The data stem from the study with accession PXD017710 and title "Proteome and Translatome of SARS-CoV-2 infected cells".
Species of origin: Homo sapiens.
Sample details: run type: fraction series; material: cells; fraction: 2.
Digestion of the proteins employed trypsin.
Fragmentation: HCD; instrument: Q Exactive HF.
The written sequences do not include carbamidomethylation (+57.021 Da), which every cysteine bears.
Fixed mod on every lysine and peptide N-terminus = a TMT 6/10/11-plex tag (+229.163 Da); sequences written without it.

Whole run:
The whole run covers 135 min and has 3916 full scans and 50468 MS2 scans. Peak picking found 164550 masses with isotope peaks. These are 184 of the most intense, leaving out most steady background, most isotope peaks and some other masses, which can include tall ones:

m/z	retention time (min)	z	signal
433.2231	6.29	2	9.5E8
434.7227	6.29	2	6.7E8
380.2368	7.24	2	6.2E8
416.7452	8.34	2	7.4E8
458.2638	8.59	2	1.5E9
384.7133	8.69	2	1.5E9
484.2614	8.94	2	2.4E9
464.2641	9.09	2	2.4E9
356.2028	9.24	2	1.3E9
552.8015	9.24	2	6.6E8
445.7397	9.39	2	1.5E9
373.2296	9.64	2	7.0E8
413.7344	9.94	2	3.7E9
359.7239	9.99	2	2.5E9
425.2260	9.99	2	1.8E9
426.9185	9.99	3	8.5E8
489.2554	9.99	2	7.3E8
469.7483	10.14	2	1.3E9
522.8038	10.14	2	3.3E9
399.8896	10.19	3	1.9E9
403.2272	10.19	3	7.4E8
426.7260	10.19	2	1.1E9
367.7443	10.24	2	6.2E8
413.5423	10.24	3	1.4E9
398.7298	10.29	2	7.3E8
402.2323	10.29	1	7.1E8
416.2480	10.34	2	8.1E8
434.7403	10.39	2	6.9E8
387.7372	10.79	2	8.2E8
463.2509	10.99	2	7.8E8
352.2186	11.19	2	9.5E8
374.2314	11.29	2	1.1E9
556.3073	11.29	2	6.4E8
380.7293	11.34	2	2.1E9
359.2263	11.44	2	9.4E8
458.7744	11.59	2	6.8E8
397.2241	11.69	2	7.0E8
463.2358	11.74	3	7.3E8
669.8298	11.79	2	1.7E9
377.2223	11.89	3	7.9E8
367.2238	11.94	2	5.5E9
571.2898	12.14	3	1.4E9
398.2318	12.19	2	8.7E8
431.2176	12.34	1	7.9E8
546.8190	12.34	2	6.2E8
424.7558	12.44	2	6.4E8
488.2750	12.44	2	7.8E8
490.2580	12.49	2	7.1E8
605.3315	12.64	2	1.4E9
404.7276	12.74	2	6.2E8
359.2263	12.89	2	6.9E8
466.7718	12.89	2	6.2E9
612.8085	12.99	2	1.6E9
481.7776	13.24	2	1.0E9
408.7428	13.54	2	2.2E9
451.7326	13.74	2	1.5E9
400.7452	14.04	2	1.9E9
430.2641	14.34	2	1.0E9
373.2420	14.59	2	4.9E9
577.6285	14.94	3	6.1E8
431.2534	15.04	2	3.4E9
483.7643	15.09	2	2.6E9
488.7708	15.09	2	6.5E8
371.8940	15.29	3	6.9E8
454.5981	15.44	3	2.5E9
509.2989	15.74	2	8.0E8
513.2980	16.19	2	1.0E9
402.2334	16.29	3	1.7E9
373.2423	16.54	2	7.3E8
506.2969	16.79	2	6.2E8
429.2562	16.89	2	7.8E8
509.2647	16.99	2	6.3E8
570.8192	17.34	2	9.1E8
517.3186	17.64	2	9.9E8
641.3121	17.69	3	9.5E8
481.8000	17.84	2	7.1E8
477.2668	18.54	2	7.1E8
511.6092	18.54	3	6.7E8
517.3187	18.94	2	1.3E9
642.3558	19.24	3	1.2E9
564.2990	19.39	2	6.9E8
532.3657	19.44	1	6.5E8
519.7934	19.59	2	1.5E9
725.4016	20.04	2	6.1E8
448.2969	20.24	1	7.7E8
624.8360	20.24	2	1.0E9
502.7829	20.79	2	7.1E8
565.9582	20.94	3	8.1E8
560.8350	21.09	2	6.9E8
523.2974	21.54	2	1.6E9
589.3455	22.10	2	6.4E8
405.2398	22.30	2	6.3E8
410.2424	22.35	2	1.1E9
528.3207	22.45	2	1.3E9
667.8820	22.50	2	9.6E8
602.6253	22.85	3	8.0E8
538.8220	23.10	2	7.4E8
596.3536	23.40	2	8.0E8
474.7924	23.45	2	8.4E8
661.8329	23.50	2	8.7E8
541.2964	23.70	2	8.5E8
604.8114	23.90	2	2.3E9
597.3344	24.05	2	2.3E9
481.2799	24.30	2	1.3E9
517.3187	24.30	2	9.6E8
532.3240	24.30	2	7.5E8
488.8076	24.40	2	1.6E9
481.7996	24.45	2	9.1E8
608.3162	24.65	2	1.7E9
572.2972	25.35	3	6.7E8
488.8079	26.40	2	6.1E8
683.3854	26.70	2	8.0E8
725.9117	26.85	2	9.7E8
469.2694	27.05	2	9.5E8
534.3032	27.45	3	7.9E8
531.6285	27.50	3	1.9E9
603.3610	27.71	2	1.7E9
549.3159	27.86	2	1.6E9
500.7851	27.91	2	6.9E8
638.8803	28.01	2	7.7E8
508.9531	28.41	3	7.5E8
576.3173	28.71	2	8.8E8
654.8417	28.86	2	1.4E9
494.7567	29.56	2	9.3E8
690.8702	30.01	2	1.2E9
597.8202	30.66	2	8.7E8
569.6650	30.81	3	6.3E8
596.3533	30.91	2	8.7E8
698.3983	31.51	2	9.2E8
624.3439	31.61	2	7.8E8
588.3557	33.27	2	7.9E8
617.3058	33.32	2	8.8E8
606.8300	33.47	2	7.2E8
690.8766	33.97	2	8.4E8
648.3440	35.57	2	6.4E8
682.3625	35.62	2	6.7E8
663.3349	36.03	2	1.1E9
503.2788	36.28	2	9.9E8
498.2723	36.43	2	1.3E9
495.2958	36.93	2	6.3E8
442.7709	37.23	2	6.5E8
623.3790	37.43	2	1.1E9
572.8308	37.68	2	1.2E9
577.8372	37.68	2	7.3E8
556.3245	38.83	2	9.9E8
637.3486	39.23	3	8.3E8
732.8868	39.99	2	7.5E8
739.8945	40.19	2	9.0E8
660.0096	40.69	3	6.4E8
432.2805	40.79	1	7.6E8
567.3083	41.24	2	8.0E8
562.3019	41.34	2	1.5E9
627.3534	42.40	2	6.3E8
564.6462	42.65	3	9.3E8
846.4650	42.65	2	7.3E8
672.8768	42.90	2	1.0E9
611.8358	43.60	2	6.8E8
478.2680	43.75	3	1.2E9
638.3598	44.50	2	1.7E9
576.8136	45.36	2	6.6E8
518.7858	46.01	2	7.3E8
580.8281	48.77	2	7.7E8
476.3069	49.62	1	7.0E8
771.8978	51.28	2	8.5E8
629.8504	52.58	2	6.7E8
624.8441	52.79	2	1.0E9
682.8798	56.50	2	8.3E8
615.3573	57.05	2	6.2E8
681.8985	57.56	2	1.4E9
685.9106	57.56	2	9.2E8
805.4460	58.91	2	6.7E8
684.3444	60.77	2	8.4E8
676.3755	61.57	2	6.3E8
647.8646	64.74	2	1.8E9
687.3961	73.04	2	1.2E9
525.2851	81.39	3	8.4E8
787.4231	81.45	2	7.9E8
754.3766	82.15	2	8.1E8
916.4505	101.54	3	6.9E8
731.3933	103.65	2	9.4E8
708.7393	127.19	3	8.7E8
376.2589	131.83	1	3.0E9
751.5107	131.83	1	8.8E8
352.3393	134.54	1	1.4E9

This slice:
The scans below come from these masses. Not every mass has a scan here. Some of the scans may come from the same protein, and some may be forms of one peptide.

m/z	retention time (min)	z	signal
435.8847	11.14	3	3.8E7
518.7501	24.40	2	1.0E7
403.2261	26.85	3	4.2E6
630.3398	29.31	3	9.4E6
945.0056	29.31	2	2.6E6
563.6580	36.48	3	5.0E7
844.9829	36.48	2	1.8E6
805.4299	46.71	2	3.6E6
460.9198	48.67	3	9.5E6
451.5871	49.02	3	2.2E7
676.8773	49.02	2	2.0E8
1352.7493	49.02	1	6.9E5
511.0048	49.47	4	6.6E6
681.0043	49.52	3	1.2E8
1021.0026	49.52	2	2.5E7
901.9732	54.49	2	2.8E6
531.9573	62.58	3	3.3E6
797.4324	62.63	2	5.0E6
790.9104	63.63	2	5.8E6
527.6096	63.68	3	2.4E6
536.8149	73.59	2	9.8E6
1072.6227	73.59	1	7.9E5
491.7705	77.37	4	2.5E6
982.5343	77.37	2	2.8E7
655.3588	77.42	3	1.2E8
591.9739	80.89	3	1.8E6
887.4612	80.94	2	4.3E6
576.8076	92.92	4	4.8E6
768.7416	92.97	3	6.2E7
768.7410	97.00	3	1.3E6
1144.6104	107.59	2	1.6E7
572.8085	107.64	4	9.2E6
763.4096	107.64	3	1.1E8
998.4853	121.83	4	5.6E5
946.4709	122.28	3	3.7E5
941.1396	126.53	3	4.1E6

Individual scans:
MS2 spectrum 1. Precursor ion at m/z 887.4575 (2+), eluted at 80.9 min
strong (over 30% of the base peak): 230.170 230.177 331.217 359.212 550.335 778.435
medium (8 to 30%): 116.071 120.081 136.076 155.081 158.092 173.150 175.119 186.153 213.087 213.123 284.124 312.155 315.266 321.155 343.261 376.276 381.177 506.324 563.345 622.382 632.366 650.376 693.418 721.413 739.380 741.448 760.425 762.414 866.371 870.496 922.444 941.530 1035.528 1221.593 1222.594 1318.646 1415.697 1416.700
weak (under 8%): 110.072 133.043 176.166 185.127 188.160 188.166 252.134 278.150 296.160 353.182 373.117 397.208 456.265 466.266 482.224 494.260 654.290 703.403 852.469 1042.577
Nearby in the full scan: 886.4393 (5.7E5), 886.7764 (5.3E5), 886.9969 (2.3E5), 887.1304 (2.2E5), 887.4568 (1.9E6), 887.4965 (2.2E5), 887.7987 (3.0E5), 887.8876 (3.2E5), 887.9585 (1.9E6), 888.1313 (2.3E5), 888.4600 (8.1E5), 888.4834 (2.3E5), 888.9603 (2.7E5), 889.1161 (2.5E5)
Ion assignments: y1 (175.119), y4 (550.335), y6 (762.414), y7 (922.444), y8 (1035.528), y10 (1221.593), y11 (1318.646), y12 (1415.697), b1 (359.212), b2 (456.265), b5 (739.380), b6 (852.469), y1-17 (158.092), y2-17 (321.155), a1 (331.217), internal PPG (252.134), internal PGE (284.124), internal PDV (312.155), internal CPD (373.117), internal PPGE (381.177), internal PGEL (397.208), internal PPGEL (494.260), internal PPGELC (654.290), imm(C(cam)) (133.043), imm(Y) (136.076), cleaved tag (230.170), y10 isotope (1222.594), y12 isotope (1416.700)
Possible peptides:
1. EPPGELCPDVLYR [high, 99%]
Protein: Protein misato homolog 1 (MSTO1, Q9BUK6)

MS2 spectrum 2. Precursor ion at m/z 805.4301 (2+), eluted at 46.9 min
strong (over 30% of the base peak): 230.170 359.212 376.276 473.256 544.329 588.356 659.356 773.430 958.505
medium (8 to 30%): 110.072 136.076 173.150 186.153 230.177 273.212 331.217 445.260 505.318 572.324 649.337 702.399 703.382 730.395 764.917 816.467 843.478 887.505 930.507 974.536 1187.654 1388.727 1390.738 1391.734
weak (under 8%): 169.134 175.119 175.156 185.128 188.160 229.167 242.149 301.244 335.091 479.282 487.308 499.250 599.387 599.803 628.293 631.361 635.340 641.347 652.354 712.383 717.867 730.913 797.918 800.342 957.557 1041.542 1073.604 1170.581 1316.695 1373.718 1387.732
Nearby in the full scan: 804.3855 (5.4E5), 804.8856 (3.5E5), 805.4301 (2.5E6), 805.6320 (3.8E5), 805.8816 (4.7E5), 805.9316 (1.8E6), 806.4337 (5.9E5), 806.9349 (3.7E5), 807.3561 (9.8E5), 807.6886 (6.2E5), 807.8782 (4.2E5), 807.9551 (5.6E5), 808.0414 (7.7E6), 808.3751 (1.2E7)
Ion assignments: y1 (376.276), y2 (505.318), y3 (652.354), b1 (359.212), b2 (473.256), b3 (572.324), b4 (659.356), b5 (730.395), b6 (843.478), b7 (958.505), y2-18 (487.308), y3-64 (588.356), y4-64 (703.382), y5-64 (816.467), y6-64 (887.505), y7-64 (974.536), y8-64 (1073.604), y9-64 (1187.654), b4-18 (641.347), b5-18 (712.383), b8-64 (1041.542), b9-64 (1170.581), a1 (331.217), a2 (445.260), a3 (544.329), a4 (631.361), a5 (702.399), a7 (930.507), parent-64^2 (773.430), cleaved tag (230.170)
Possible peptides:
1. ENVSALDM[+15.9949]EK [high, 99%]
Protein: Pinin (PNN, Q9H307)

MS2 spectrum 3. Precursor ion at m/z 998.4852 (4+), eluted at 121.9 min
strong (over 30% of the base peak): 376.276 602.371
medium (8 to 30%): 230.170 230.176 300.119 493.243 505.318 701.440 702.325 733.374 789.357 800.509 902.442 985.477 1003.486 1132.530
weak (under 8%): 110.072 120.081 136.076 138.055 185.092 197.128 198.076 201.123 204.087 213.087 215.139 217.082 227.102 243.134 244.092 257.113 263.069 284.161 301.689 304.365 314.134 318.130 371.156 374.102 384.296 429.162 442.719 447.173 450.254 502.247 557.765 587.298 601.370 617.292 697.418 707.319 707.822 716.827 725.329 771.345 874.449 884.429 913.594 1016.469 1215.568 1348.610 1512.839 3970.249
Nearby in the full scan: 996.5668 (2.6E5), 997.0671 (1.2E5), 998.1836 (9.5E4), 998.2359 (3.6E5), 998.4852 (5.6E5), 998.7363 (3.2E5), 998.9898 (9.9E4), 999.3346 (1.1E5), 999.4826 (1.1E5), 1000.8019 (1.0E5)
Ion assignments: y1 (376.276), y2 (505.318), y3 (602.371), y3^2 (301.689), y4 (701.440), y5 (800.509), y6 (913.594), b3 (587.298), b4 (702.325), b5 (789.357), b6 (902.442), b7 (1003.486), b8 (1132.530), b10 (1348.610), b5-18 (771.345), b6-18 (884.429), b7-18 (985.477), b9-18 (1215.568), a6 (874.449), internal VP (197.128), internal SL (201.123), internal LT (215.139), internal TD (217.082), internal PE (227.102), internal LE (243.134), internal QD (244.092), internal DM[+15.9949] (263.069), internal TDT-18 (300.119), internal TDT (318.130), internal TETD (447.173), imm(F) (120.081), cleaved tag (230.170)
Possible peptides:
1. NQDDSLTETDTLEITDQDM[+15.9949]FGDASTSLVVPEK as its M+2 isotope [fairly high, 90%]
Protein: Phosphofurin acidic cluster sorting protein 1 (PACS1, Q6VY07)

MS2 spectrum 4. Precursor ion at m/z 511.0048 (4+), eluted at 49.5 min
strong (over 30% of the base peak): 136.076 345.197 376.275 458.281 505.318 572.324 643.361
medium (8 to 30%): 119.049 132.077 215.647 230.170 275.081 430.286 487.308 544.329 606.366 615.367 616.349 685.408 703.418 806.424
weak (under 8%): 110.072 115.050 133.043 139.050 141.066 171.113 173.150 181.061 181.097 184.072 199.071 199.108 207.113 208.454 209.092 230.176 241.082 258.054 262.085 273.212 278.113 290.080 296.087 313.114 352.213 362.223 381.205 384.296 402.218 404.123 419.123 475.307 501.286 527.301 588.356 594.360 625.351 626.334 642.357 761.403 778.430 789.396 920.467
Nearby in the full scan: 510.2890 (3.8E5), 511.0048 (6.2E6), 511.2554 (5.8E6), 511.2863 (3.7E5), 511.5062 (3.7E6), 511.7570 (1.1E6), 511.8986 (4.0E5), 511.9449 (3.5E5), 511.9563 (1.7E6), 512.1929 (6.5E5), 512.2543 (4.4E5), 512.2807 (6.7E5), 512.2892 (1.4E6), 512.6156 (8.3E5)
Ion assignments: y1 (376.275), y2 (505.318), y3 (606.366), y4 (703.418), y4^2 (352.213), b1 (345.197), b2 (458.281), b3 (572.324), b4 (643.361), b5 (806.424), b6 (920.467), y2-18 (487.308), y3-18 (588.356), y4-18 (685.408), b4-18 (625.351), b4-17 (626.334), b5-17 (789.396), a2 (430.286), a3 (544.329), a4 (615.367), a5 (778.430), internal PT-28 (171.113), internal PT-18 (181.097), internal PT (199.108), internal CE-28 (262.085), internal NC (275.081), internal YN (278.113), internal CE (290.080), internal NCE (404.123), internal CEE (419.123), imm(C(cam)) (133.043), imm(Y) (136.076), cleaved tag (230.170)
Possible peptides:
1. DINAYNCEEPTEK [high, 99%]
Protein: Peroxiredoxin-6 (PRDX6, P30041)

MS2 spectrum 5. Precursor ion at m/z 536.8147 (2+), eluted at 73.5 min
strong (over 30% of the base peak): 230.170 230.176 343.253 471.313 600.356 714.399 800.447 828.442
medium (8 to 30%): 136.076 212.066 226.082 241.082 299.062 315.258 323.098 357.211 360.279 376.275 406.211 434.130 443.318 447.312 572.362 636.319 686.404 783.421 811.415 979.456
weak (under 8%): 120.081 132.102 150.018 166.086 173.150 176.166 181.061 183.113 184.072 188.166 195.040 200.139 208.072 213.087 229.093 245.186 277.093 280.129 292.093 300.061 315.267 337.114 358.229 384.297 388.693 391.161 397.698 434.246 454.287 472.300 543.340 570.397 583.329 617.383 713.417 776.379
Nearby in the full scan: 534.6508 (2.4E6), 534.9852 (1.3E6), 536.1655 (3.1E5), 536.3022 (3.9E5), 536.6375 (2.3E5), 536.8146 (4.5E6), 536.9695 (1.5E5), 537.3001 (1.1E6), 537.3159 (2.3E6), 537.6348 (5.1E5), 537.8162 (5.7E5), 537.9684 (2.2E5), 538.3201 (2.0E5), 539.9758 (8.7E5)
Ion assignments: y1 (132.102), y2 (245.186), b1 (343.253), b2 (471.313), b3 (600.356), b4 (714.399), b5 (828.442), b2-17 (454.287), b3-17 (583.329), b5-17 (811.415), a1 (315.258), a2 (443.318), a3 (572.362), a4 (686.404), a5 (800.447), internal NN (229.093), cleaved tag (230.170)
Possible peptides:
1. IQENNII [fairly high, 95%]
Protein: FAD-dependent oxidoreductase domain-containing protein 1 (FOXRED1, Q96CU9)

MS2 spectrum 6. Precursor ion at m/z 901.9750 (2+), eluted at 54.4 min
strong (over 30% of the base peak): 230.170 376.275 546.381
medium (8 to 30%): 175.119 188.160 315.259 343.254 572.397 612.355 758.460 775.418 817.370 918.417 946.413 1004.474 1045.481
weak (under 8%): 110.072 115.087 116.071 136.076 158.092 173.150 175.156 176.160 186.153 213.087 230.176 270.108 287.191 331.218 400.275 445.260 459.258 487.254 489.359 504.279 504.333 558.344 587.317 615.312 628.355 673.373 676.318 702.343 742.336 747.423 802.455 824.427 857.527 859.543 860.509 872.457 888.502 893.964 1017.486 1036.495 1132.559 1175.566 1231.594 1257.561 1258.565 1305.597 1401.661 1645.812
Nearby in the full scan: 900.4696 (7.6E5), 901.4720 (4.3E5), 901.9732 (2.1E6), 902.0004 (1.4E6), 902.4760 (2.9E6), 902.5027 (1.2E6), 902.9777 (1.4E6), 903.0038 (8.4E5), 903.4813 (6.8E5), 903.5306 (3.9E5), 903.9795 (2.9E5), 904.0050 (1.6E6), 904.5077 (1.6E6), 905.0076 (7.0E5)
Ion assignments: y1 (376.275), y2 (489.359), y3 (546.381), y5 (758.460), y6 (857.527), b2 (487.254), b3 (615.312), b4 (702.343), b5 (817.370), b6 (946.413), b7 (1045.481), b9 (1257.561), a2 (459.258), a3 (587.317), a6 (918.417), a7 (1017.486), internal PDG (270.108), cleaved tag (230.170), b9 isotope (1258.565)
Possible peptides:
1. PCQSDEVPDGIK [high, 99%]
Protein: ERO1-like protein alpha (ERO1A, Q96HE7)

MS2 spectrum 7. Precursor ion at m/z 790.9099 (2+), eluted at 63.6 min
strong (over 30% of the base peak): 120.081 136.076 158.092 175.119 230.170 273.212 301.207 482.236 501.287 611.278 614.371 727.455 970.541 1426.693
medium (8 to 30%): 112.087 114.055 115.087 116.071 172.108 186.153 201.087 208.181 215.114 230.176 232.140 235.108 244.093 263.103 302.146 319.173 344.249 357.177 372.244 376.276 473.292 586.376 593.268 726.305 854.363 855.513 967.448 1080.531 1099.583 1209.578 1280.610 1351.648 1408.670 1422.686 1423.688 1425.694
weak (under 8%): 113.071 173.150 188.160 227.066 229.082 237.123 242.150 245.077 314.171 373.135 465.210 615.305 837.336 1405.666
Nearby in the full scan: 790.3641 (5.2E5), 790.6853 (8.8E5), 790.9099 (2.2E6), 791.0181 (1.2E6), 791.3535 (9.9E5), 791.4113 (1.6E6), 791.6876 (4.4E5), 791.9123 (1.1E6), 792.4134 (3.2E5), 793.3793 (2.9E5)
Ion assignments: y1 (175.119), y2 (232.140), y3 (319.173), y4 (482.236), y5 (611.278), y6 (726.305), y7 (854.363), y8 (967.448), y9 (1080.531), y10 (1209.578), y11 (1280.610), b1 (301.207), b2 (372.244), b3 (501.287), b4 (614.371), b5 (727.455), b6 (855.513), b7 (970.541), b8 (1099.583), y1-17 (158.092), y2-17 (215.114), y3-17 (302.146), y4-17 (465.210), y5-18 (593.268), y7-17 (837.336), a1 (273.212), a2 (344.249), a3 (473.292), a4 (586.376), internal AE (201.087), internal DE-18 (227.066), internal LQ (242.150), internal QD (244.093), internal DE (245.077), internal AEL (314.171), internal LQD (357.177), internal QDE (373.135), imm(R-17) (112.087), imm(Y) (136.076), cleaved tag (230.170)
Possible peptides:
1. AAELLQDEYSGR [high, 99%]
Protein: Protein misato homolog 1 (MSTO1, Q9BUK6)

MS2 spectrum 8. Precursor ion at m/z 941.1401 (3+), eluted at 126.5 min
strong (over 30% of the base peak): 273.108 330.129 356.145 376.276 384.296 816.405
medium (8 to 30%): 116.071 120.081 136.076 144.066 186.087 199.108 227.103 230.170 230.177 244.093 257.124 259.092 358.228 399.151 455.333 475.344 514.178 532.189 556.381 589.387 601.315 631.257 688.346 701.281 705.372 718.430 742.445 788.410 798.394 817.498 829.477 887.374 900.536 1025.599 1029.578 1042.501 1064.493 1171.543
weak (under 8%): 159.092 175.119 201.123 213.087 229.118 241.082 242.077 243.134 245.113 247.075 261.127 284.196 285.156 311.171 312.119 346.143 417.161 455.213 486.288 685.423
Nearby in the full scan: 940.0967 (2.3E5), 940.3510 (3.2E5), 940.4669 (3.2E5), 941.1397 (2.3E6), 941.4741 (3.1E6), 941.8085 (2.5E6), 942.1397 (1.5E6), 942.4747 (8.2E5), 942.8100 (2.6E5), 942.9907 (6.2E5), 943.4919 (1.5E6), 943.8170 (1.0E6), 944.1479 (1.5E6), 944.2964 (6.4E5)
Ion assignments: y1 (376.276), y2 (475.344), y3 (589.387), y4 (718.430), y5 (817.498), b1 (358.228), b2 (486.288), b3 (601.315), b4 (688.346), b5 (816.405), b7 (1042.501), b8 (1171.543), y6-64 (900.536), y7-64 (1029.578), b5-18 (798.394), a5 (788.410), internal VMD (346.143), internal PEE (356.145), internal PEEV (455.213), internal PEEVMD (701.281), cleaved tag (230.170)
Possible peptides:
1. QQDSQPEEVMDVLEM[+15.9949]VENVK [medium, 70%]
2. QQDSQPEEVM[+15.9949]DVLEMVENVK [very low, 30%]
The site of the modification is ambiguous.
Protein: Pinin (PNN, Q9H307)

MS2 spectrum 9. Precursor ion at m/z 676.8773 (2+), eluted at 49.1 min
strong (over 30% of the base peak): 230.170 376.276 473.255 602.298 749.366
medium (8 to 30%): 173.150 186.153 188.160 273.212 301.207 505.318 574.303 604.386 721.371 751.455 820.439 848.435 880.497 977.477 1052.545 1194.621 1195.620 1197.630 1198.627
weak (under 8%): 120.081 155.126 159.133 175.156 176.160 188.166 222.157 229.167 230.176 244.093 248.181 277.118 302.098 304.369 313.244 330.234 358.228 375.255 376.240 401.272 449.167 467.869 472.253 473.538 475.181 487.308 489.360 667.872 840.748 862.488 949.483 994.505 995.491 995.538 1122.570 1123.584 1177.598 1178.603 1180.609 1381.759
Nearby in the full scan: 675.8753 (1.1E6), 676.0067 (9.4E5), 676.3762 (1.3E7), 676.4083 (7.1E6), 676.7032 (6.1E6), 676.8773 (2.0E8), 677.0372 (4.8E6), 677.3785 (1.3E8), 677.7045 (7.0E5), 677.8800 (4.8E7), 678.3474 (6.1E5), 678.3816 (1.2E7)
Ion assignments: y1 (376.276), y2 (505.318), y3 (604.386), y4 (751.455), y5 (880.497), y7 (1052.545), b1 (301.207), b2 (358.228), b3 (473.255), b4 (602.298), b5 (749.366), b6 (848.435), b7 (977.477), y2-18 (487.308), y5-18 (862.488), a1 (273.212), a2 (330.234), a4 (574.303), a5 (721.371), a6 (820.439), a7 (949.483), parent-18^2 (667.872), internal EF (277.118), internal GDE (302.098), internal GDEF (449.167), imm(F) (120.081), cleaved tag (230.170)
Possible peptides:
1. AGDEFVEK [high, 99%]
Protein: Hydroxyacyl-coenzyme A dehydrogenase, mitochondrial (HADH, Q16836)

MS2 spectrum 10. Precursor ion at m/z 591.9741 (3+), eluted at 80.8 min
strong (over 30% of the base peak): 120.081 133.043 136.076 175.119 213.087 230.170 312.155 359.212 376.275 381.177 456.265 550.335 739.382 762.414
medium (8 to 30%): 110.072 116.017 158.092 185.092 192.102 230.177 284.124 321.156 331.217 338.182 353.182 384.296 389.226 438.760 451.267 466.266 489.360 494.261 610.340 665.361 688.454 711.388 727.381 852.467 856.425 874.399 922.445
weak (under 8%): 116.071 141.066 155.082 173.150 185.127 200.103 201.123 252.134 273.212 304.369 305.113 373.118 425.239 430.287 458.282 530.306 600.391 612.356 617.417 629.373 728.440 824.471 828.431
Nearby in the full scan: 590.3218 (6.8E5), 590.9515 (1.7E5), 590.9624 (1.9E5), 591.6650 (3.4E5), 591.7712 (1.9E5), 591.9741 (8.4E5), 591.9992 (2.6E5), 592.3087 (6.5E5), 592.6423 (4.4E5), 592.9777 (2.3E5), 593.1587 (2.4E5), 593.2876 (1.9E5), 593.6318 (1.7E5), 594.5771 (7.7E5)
Same neutral mass as scan 1, at another charge and at about the same time. The peaks in common include that scan's b1, b2, b5, b6, y1, y4, y6 and y7.
Ion assignments: y1 (175.119), y2 (338.182), y3 (451.267), y4 (550.335), y5 (665.361), y6 (762.414), y7 (922.445), b1 (359.212), b2 (456.265), b4 (610.340), b5 (739.382), b6 (852.467), y1-17 (158.092), y2-17 (321.156), a1 (331.217), a5 (711.388), a6 (824.471), internal PG (155.082), internal PD-28 (185.092), internal PD (213.087), internal PPG (252.134), internal PGE (284.124), internal PDV (312.155), internal CPD (373.118), internal PPGE (381.177), internal PDVL (425.239), internal PPGEL (494.261), imm(C(cam)) (133.043), imm(Y) (136.076), cleaved tag (230.170)
Possible peptides:
1. EPPGELCPDVLYR [high, 99%]
Protein: Protein misato homolog 1 (MSTO1, Q9BUK6)

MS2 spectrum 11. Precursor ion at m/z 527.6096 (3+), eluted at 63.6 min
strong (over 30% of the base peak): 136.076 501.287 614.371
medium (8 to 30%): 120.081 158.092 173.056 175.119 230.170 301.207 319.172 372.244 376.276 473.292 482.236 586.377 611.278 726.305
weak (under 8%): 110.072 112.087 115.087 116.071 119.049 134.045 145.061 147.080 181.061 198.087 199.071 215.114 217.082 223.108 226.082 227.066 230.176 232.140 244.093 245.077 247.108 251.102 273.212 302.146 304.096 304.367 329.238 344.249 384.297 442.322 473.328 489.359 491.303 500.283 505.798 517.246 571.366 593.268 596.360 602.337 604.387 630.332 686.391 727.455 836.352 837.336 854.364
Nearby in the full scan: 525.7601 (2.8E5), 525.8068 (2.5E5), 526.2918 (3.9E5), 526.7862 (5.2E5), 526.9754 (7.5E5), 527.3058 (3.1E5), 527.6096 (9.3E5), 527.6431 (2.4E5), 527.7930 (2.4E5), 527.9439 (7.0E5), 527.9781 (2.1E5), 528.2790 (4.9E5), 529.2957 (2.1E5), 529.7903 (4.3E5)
The same neutral mass as scan 7, at another charge and at about the same time. Shared peaks include that scan's b5, y1, y2, y3, y4, y5, y6 and y7.
Ion assignments: y1 (175.119), y2 (232.140), y3 (319.172), y4 (482.236), y5 (611.278), y6 (726.305), y7 (854.364), b1 (301.207), b2 (372.244), b3 (501.287), b4 (614.371), b5 (727.455), y1-17 (158.092), y2-17 (215.114), y3-17 (302.146), y5-18 (593.268), y7-18 (836.352), y7-17 (837.336), b4-18 (596.360), a1 (273.212), a2 (344.249), a3 (473.292), a4 (586.377), internal SG (145.061), internal DE-28 (217.082), internal YS-28 (223.108), internal DE-18 (227.066), internal QD (244.093), internal DE (245.077), internal YS (251.102), imm(R-17) (112.087), imm(Y) (136.076), cleaved tag (230.170)
Possible peptides:
1. AAELLQDEYSGR [high, 99%]
Protein: Protein misato homolog 1 (MSTO1, Q9BUK6)

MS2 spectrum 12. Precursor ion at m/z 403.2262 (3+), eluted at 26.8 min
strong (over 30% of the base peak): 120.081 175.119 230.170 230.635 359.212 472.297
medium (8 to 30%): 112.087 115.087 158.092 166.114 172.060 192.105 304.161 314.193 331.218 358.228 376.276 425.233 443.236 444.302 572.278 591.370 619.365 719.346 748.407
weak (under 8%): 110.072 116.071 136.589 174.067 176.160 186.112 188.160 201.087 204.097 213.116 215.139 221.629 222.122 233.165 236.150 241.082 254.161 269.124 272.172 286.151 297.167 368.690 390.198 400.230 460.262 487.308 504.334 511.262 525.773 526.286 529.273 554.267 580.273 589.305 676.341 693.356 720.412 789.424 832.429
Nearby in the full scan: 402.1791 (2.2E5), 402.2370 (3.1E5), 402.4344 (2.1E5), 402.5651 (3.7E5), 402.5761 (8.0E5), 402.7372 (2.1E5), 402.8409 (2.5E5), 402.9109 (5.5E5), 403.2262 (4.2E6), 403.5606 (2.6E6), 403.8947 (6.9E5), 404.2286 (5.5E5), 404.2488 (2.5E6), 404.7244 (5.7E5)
Ion assignments: y1 (175.119), y2 (331.218), y2^2 (166.114), y3 (460.262), y3^2 (230.635), y4 (589.305), y5^2 (368.690), y6^2 (425.233), b1 (359.212), b2 (472.297), b3 (619.365), b4 (748.407), y1-17 (158.092), y2-17 (314.193), y3-17 (443.236), y3-18^2 (221.629), y3-17^2 (222.122), y4-17 (572.278), y4-18^2 (286.151), y5-17 (719.346), y6-17 (832.429), a2 (444.302), a3 (591.370), a4 (720.412), imm(R-17) (112.087), imm(F) (120.081), cleaved tag (230.170)
Possible peptides:
1. ELFEERR [high, 99%]
Protein: Pinin (PNN, Q9H307)

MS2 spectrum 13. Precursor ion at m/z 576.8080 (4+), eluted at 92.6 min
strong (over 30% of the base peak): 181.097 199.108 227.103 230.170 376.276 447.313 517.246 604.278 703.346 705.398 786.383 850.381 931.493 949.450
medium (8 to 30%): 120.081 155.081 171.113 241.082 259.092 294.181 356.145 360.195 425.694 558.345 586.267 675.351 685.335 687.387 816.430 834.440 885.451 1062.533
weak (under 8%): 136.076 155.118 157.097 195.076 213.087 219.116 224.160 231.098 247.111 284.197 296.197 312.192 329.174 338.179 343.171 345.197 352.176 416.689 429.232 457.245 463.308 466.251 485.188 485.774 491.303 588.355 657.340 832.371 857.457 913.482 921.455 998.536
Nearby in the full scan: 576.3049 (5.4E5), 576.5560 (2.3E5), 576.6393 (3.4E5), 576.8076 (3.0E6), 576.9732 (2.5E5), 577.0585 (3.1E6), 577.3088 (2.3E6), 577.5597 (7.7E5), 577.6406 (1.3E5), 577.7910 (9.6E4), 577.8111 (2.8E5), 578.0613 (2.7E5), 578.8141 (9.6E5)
Ion assignments: y1 (376.276), y2 (447.313), y2^2 (224.160), y4 (705.398), y5 (834.440), y6 (931.493), y6^2 (466.251), b1 (345.197), b3 (517.246), b4 (604.278), b5 (703.346), b6 (850.381), b7 (949.450), b8 (1062.533), y3-18 (558.345), y4-18 (687.387), y5-18 (816.430), y6-18 (913.482), y6-18^2 (457.245), b4-18 (586.267), b5-18 (685.335), b6-64 (786.383), b6-18 (832.371), b7-64 (885.451), b8-64 (998.536), a5 (675.351), a7 (921.455), internal PT-28 (171.113), internal PT-18 (181.097), internal PT (199.108), internal VM[+15.9949]-28 (219.116), internal PE (227.103), internal EE-28 (231.098), internal EE-18 (241.082), internal VM[+15.9949] (247.111), internal EE (259.092), internal LPT-18 (294.181), internal LPT (312.192), internal PEE (356.145), internal M[+15.9949]VL (360.195), internal PEEE (485.188), cleaved tag (230.170)
Possible peptides:
1. DGDSVM[+15.9949]VLPTIPEEEAK [high, 99%]
Protein: Peroxiredoxin-6 (PRDX6, P30041)

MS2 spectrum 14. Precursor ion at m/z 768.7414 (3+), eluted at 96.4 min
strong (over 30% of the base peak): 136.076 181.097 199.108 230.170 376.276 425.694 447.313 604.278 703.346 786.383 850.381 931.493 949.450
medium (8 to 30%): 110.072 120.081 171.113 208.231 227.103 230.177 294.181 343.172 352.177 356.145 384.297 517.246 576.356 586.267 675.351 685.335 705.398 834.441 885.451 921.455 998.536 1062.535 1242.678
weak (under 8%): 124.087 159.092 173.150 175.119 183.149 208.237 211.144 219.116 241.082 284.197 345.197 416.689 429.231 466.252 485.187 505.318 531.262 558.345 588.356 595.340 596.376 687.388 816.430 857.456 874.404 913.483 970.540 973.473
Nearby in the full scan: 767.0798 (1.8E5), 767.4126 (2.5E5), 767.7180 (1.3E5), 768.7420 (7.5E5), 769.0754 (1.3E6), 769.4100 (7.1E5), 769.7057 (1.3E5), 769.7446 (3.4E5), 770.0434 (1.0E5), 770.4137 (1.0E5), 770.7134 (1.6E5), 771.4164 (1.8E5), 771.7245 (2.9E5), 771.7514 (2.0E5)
Same neutral mass as scan 13, in a different charge state, but 4 min later. Recurring here: scan 13's b7, b8, y1, y2, y4, y5, y6 and y6^2.
Ion assignments: y1 (376.276), y2 (447.313), y3 (576.356), y4 (705.398), y5 (834.441), y6 (931.493), y6^2 (466.252), y9 (1242.678), b1 (345.197), b3 (517.246), b4 (604.278), b5 (703.346), b6 (850.381), b7 (949.450), b8 (1062.535), y3-18 (558.345), y4-18 (687.388), y5-18 (816.430), y6-18 (913.483), b4-18 (586.267), b5-18 (685.335), b6-64 (786.383), b7-64 (885.451), b8-64 (998.536), a5 (675.351), a7 (921.455), internal PT-28 (171.113), internal PT-18 (181.097), internal LP-28 (183.149), internal PT (199.108), internal LP (211.144), internal PE (227.103), internal PEE (356.145), internal PEEE (485.187), cleaved tag (230.170)
Possible peptides:
1. DGDSVM[+15.9949]VLPTIPEEEAK [high, 99%]
Protein: Peroxiredoxin-6 (PRDX6, P30041)

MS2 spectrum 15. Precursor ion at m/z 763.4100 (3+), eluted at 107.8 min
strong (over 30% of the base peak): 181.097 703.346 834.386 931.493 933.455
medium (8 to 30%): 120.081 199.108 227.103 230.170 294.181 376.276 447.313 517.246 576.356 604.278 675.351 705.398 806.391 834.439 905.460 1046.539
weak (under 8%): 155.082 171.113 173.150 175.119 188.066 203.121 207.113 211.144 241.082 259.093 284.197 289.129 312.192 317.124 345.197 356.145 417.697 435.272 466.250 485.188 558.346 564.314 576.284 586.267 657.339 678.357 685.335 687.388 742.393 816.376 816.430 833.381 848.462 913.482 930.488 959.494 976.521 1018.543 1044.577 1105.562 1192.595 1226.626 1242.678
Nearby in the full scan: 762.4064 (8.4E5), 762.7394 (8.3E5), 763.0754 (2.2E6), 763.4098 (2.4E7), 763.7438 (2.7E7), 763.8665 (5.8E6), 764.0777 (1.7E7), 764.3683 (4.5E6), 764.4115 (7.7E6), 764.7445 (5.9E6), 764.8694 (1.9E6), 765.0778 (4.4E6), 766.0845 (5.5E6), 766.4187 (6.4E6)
Against scan 14, this peptide measures about 15.99 Da lighter. The peaks in common include scan 14's y1, y2, y3, y4, y5, y6, y6^2 and y9. Moved by the same mass: scan 14's b6 to 834.386, b7 to 933.455, b8 to 1046.539.
Ion assignments: y1 (376.276), y2 (447.313), y3 (576.356), y4 (705.398), y5 (834.439), y6 (931.493), y6^2 (466.250), y7 (1044.577), y9 (1242.678), b1 (345.197), b3 (517.246), b4 (604.278), b5 (703.346), b6 (834.386), b7 (933.455), b8 (1046.539), y3-18 (558.346), y4-18 (687.388), y5-18 (816.430), y6-18 (913.482), y8-18^2 (564.314), b4-18 (586.267), b5-18 (685.335), b6-18 (816.376), b10-18 (1226.626), a4 (576.284), a5 (675.351), a6 (806.391), a7 (905.460), a8 (1018.543), internal PT-28 (171.113), internal PT-18 (181.097), internal PT (199.108), internal LP (211.144), internal PE (227.103), internal EE-18 (241.082), internal EE (259.093), internal LPT-18 (294.181), internal LPT (312.192), internal PEE (356.145), internal PEEE (485.188), cleaved tag (230.170)
Possible peptides:
1. DGDSVMVLPTIPEEEAK [high, 99%]
Protein: Peroxiredoxin-6 (PRDX6, P30041)

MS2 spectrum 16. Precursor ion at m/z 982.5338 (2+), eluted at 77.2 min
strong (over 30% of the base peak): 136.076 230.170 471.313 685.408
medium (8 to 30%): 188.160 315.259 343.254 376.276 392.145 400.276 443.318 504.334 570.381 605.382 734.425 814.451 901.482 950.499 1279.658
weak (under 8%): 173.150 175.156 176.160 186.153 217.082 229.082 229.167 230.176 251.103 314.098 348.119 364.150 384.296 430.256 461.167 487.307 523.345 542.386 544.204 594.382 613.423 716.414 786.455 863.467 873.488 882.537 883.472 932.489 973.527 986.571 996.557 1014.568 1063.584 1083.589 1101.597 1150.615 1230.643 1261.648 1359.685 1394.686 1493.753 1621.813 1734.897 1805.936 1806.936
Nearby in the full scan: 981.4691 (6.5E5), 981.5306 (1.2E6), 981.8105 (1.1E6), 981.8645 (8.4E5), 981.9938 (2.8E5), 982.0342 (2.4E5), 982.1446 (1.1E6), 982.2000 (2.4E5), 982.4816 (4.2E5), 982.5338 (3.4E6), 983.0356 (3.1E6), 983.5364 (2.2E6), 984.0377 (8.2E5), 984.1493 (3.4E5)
Ion assignments: y1 (376.276), y2 (504.334), y3 (605.382), y4 (734.425), y5 (863.467), y6 (950.499), y7 (1063.584), y8 (1150.615), y9 (1279.658), y10 (1394.686), y11 (1493.753), y13 (1621.813), b1 (343.254), b2 (400.276), b3 (471.313), b4 (570.381), b5 (685.408), b6 (814.451), b7 (901.482), b8 (1014.568), b9 (1101.597), b10 (1230.643), b11 (1359.685), y2-17 (487.307), y4-18 (716.414), y6-18 (932.489), y9-18 (1261.648), b7-18 (883.472), b8-18 (996.557), b9-18 (1083.589), a1 (315.259), a3 (443.318), a4 (542.386), a6 (786.455), a7 (873.488), a8 (986.571), parent-18^2 (973.527), internal ES (217.082), cleaved tag (230.170)
Possible peptides:
1. LGAVDESLSEETQK [high, 99%]
Protein: ERO1-like protein alpha (ERO1A, Q96HE7)

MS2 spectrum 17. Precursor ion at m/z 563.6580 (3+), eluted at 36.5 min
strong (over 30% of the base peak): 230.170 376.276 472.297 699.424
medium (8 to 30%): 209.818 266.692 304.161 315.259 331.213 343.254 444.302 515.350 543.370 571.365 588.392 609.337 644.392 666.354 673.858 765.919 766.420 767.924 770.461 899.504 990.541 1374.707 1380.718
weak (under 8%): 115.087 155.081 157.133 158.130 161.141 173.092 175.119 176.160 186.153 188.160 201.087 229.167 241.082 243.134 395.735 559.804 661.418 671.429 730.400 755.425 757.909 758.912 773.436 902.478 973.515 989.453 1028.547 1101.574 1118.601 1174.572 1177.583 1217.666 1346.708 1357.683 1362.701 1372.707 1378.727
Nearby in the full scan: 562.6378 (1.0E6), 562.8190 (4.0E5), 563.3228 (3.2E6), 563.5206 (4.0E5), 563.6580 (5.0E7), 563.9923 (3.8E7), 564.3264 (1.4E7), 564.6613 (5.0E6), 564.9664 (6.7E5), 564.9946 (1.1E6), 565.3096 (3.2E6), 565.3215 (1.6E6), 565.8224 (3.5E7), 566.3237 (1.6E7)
Ion assignments: y1 (376.276), y2^2 (266.692), y3 (661.418), y3^2 (331.213), y4^2 (395.735), y6 (990.541), y7 (1118.601), y7^2 (559.804), y8 (1217.666), y8^2 (609.337), y9 (1346.708), y9^2 (673.858), b1 (343.254), b2 (472.297), b3 (571.365), b4 (699.424), b5 (770.461), b6 (899.504), b7 (1028.547), y2-17 (515.350), y3-17 (644.392), y4-17 (773.436), y5-17 (902.478), y6-17 (973.515), y7-17 (1101.574), a1 (315.259), a2 (444.302), a3 (543.370), a4 (671.429), internal AE-28 (173.092), internal AE (201.087), cleaved tag (230.170)
Possible peptides:
1. LEVQAEEERK [high, 99%]
Protein: Pinin (PNN, Q9H307)

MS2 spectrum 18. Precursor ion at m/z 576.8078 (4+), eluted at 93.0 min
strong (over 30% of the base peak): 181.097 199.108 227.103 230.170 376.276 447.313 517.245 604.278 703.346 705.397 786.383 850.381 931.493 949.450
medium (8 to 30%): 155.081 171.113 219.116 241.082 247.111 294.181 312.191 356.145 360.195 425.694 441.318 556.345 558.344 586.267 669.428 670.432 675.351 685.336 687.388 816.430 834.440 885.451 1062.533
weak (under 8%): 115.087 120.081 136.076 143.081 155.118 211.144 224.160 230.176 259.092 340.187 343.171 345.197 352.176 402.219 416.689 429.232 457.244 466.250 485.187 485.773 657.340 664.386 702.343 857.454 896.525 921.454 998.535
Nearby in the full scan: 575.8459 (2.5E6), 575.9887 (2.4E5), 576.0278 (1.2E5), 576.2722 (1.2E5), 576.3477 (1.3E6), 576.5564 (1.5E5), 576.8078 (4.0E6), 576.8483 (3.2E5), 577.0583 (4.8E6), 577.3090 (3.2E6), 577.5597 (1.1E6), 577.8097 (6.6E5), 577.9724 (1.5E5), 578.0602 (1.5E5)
Same neutral mass as scan 14, in a different charge state, but 3 min earlier. Shared peaks include that scan's b7, b8, y1, y2, y4, y5, y6 and y6^2.
Ion assignments: y1 (376.276), y2 (447.313), y2^2 (224.160), y4 (705.397), y5 (834.440), y6 (931.493), y6^2 (466.250), b1 (345.197), b2 (402.219), b3 (517.245), b4 (604.278), b5 (703.346), b6 (850.381), b7 (949.450), b8 (1062.533), y3-18 (558.344), y4-18 (687.388), y5-18 (816.430), y6-18^2 (457.244), b4-18 (586.267), b5-18 (685.336), b6-64 (786.383), b7-64 (885.451), b8-64 (998.535), a5 (675.351), a7 (921.454), internal PT-28 (171.113), internal PT-18 (181.097), internal PT (199.108), internal LP (211.144), internal VM[+15.9949]-28 (219.116), internal PE (227.103), internal EE-18 (241.082), internal VM[+15.9949] (247.111), internal EE (259.092), internal LPT-18 (294.181), internal LPT (312.191), internal IPE (340.187), internal PEE (356.145), internal M[+15.9949]VL (360.195), internal PEEE (485.187), cleaved tag (230.170)
Possible peptides:
1. DGDSVM[+15.9949]VLPTIPEEEAK [high, 99%]
Protein: Peroxiredoxin-6 (PRDX6, P30041)

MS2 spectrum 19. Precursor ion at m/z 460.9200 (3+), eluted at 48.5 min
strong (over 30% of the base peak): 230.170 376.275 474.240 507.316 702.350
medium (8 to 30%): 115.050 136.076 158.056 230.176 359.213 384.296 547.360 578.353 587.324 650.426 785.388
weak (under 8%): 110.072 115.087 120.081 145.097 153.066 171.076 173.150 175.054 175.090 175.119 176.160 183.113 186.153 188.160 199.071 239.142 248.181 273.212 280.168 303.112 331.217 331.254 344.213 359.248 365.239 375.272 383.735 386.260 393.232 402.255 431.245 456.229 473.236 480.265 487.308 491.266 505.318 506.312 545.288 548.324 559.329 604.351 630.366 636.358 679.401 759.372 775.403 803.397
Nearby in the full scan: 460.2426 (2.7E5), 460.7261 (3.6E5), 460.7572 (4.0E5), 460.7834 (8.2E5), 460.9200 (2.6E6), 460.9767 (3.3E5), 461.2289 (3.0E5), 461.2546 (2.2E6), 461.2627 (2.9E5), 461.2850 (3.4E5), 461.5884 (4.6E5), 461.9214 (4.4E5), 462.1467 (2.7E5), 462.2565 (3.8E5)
Ion assignments: y1 (376.275), y2 (507.316), y3 (578.353), y4 (679.401), b1 (359.213), b2 (474.240), b3 (587.324), b4 (702.350), b5 (803.397), y1-17 (359.248), b2-18 (456.229), b5-18 (785.388), a1 (331.217), a3 (559.329), a5 (775.403), cleaved tag (230.170)
Possible peptides:
1. EDIDTAMK [high, 99%]
Protein: Hydroxyacyl-coenzyme A dehydrogenase, mitochondrial (HADH, Q16836)

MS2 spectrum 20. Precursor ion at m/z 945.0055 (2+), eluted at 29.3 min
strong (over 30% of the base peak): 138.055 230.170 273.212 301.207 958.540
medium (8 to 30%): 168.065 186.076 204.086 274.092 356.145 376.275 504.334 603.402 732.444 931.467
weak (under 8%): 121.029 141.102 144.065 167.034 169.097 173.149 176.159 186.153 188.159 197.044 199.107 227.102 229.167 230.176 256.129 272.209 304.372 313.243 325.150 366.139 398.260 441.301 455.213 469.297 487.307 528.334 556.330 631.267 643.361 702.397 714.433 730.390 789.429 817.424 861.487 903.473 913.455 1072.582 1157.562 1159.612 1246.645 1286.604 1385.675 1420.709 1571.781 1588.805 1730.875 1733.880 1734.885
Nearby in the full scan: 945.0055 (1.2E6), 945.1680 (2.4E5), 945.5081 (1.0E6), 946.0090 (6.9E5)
Ion assignments: y1 (376.275), y2 (504.334), y3 (603.402), y4 (732.444), y5 (861.487), y6 (958.540), y7 (1072.582), y8 (1159.612), y9 (1246.645), y11 (1420.709), y13 (1588.805), b1 (301.207), b2 (398.260), b3 (469.297), b4 (556.330), b5 (643.361), b6 (730.390), b7 (817.424), b8 (931.467), b10 (1157.562), b11 (1286.604), b12 (1385.675), y2-17 (487.307), y4-18 (714.433), y13-17 (1571.781), b8-18 (913.455), a1 (273.212), a3 (441.301), a4 (528.334), a6 (702.397), a7 (789.429), a8 (903.473), internal PA-28 (141.102), internal PA (169.097), internal PE-28 (199.107), internal PE (227.102), internal PAS (256.129), internal PEE (356.145), internal PEEV (455.213), cleaved tag (230.170)
Possible peptides:
1. APASSSSNPEEVQK [high, 99%]
Protein: Kanadaptin (SLC4A1AP, Q9BWU0)

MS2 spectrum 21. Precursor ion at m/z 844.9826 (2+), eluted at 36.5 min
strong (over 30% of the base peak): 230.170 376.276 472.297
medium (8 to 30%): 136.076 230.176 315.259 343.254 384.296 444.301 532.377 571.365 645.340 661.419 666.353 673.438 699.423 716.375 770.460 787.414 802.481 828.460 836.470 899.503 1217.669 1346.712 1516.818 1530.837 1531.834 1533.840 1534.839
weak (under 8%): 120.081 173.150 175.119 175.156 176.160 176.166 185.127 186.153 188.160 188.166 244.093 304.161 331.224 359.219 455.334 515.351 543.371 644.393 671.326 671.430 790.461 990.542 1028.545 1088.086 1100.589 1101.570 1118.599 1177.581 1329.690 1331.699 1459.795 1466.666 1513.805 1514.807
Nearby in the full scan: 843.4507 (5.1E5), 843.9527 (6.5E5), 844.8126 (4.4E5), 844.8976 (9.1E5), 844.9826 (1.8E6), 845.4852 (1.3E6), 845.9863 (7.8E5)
Same neutral mass as scan 17, at another charge and at about the same time. The peaks in common include that scan's b6, b7, y1, y3, y6, y7, y8 and y9.
Ion assignments: y1 (376.276), y2 (532.377), y3 (661.419), y4 (790.461), y6 (990.542), y7 (1118.599), y8 (1217.669), y9 (1346.712), b1 (343.254), b2 (472.297), b3 (571.365), b4 (699.423), b5 (770.460), b6 (899.503), b7 (1028.545), y2-17 (515.351), y3-17 (644.393), y7-18 (1100.589), y7-17 (1101.570), y9-17 (1329.690), a1 (315.259), a2 (444.301), a3 (543.371), a4 (671.430), parent-17^2 (836.470), cleaved tag (230.170)
Possible peptides:
1. LEVQAEEERK [high, 99%]
Protein: Pinin (PNN, Q9H307)

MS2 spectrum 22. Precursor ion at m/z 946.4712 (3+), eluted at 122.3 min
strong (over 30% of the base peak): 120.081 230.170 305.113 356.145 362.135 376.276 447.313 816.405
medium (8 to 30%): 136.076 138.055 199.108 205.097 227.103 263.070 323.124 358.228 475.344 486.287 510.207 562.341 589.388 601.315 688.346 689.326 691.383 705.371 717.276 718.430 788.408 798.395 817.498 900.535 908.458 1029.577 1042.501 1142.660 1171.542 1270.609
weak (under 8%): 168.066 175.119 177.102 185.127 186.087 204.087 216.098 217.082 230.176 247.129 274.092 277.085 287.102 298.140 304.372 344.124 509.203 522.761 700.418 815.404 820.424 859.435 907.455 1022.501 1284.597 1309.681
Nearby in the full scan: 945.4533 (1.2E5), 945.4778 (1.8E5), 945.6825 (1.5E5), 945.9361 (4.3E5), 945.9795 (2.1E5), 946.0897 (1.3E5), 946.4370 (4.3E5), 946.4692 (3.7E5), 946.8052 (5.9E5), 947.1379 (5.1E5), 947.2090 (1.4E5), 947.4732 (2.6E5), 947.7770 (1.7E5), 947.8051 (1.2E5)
Ion assignments: y1 (376.276), y2 (475.344), y3 (589.388), y4 (718.430), y5 (817.498), b1 (358.228), b2 (486.287), b3 (601.315), b4 (688.346), b5 (816.405), b7 (1042.501), b8 (1171.542), b9 (1270.609), y4-18 (700.418), y6-64 (900.535), y7-64 (1029.577), y8-64 (1142.660), b5-18 (798.395), a5 (788.408), internal PEE (356.145), internal PEEVM[+15.9949]D (717.276), cleaved tag (230.170)
Possible peptides:
1. QQDSQPEEVM[+15.9949]DVLEM[+15.9949]VENVK [high, 99%]
Protein: Pinin (PNN, Q9H307)

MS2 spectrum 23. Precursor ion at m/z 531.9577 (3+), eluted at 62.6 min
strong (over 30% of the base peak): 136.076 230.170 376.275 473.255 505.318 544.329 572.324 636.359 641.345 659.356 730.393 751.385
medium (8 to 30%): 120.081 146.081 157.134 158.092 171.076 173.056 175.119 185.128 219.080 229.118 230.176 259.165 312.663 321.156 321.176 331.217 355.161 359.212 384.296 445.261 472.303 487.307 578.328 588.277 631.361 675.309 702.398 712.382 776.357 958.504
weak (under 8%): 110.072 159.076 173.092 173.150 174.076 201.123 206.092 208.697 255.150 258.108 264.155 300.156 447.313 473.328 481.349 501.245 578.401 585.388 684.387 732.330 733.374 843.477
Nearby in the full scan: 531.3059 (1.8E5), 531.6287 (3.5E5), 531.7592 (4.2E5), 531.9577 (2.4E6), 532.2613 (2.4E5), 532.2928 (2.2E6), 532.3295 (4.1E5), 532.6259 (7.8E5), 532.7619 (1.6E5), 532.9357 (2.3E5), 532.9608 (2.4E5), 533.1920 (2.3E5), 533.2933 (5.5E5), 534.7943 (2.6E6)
Relative to scan 2, this peptide measures about 15.99 Da lighter. Recurring here: scan 2's b2, b3, b4, b5, b6, b7, y1 and y2. Shifted by that mass: that scan's y3 to 636.359.
Ion assignments: y1 (376.275), y2 (505.318), y3 (636.359), y4 (751.385), b1 (359.212), b2 (473.255), b3 (572.324), b4 (659.356), b5 (730.393), b6 (843.477), b7 (958.504), y2-18 (487.307), y4-18 (733.374), b4-18 (641.345), b5-18 (712.382), a1 (331.217), a2 (445.261), a3 (544.329), a4 (631.361), a5 (702.398), internal AL-28 (157.134), internal SA (159.076), internal AL (185.128), internal LD-28 (201.123), internal LD (229.118), internal ALD (300.156), cleaved tag (230.170)
Possible peptides:
1. ENVSALDMEK [high, 99%]
Protein: Pinin (PNN, Q9H307)

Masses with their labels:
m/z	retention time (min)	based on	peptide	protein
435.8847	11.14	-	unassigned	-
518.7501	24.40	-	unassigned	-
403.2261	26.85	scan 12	ELFEERR	PNN
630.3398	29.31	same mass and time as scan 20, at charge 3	APASSSSNPEEVQK	SLC4A1AP
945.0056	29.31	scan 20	APASSSSNPEEVQK	SLC4A1AP
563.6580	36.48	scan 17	LEVQAEEERK	PNN
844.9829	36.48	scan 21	LEVQAEEERK	PNN
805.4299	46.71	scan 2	ENVSALDM[+15.9949]EK	PNN
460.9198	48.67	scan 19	EDIDTAMK	HADH
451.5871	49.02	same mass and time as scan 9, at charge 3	AGDEFVEK	HADH
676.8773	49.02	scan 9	AGDEFVEK	HADH
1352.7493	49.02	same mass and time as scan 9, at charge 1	AGDEFVEK	HADH
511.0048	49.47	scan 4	DINAYNCEEPTEK	PRDX6
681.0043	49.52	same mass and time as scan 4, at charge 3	DINAYNCEEPTEK	PRDX6
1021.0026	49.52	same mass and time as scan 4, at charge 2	DINAYNCEEPTEK	PRDX6
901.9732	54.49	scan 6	PCQSDEVPDGIK	ERO1A
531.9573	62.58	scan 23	ENVSALDMEK	PNN
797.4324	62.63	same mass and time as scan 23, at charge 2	ENVSALDMEK	PNN
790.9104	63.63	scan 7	AAELLQDEYSGR	MSTO1
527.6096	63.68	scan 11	AAELLQDEYSGR	MSTO1
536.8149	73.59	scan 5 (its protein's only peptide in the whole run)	IQENNII	FOXRED1 (rests on one peptide)
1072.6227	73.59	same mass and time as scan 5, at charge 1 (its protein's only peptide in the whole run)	IQENNII	FOXRED1 (rests on one peptide)
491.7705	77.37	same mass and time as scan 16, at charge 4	LGAVDESLSEETQK	ERO1A
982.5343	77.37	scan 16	LGAVDESLSEETQK	ERO1A
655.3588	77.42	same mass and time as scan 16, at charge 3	LGAVDESLSEETQK	ERO1A
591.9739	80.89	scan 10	EPPGELCPDVLYR	MSTO1
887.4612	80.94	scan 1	EPPGELCPDVLYR	MSTO1
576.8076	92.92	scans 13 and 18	DGDSVM[+15.9949]VLPTIPEEEAK	PRDX6
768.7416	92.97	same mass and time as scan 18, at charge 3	DGDSVM[+15.9949]VLPTIPEEEAK	PRDX6
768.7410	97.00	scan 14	DGDSVM[+15.9949]VLPTIPEEEAK	PRDX6
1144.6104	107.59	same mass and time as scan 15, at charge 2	DGDSVMVLPTIPEEEAK	PRDX6
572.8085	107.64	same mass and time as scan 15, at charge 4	DGDSVMVLPTIPEEEAK	PRDX6
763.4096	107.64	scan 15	DGDSVMVLPTIPEEEAK	PRDX6
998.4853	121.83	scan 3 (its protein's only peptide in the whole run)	NQDDSLTETDTLEITDQDM[+15.9949]FGDASTSLVVPEK as its M+2 isotope	PACS1 (rests on one peptide)
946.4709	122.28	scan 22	QQDSQPEEVM[+15.9949]DVLEM[+15.9949]VENVK	PNN
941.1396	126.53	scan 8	QQDSQPEEVMDVLEM[+15.9949]VENVK (site uncertain)	PNN

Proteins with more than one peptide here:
- Scans 1, 7, 10 and 11: 2 peptides of Protein misato homolog 1 (MSTO1, Q9BUK6). These scans cover residues 40-52 and 245-256 of its 570 residues.
- Scans 2, 8, 12, 17, 21, 22 and 23: 4 peptides of Pinin (PNN, Q9H307). These scans cover residues 177-186, 194-200, 378-397 and 447-456 of its 717 residues.
- Scans 4, 13, 14, 15 and 18: 2 peptides of Peroxiredoxin-6 (PRDX6, P30041). These scans cover residues 85-97 and 183-199 of its 224 residues.
- Scans 6 and 16: 2 peptides of ERO1-like protein alpha (ERO1A, Q96HE7). These scans cover residues 103-114 and 137-150 of its 468 residues.
- Scans 9 and 19: 2 peptides of Hydroxyacyl-coenzyme A dehydrogenase, mitochondrial (HADH, Q16836). These scans cover residues 88-95 and 242-249 of its 314 residues.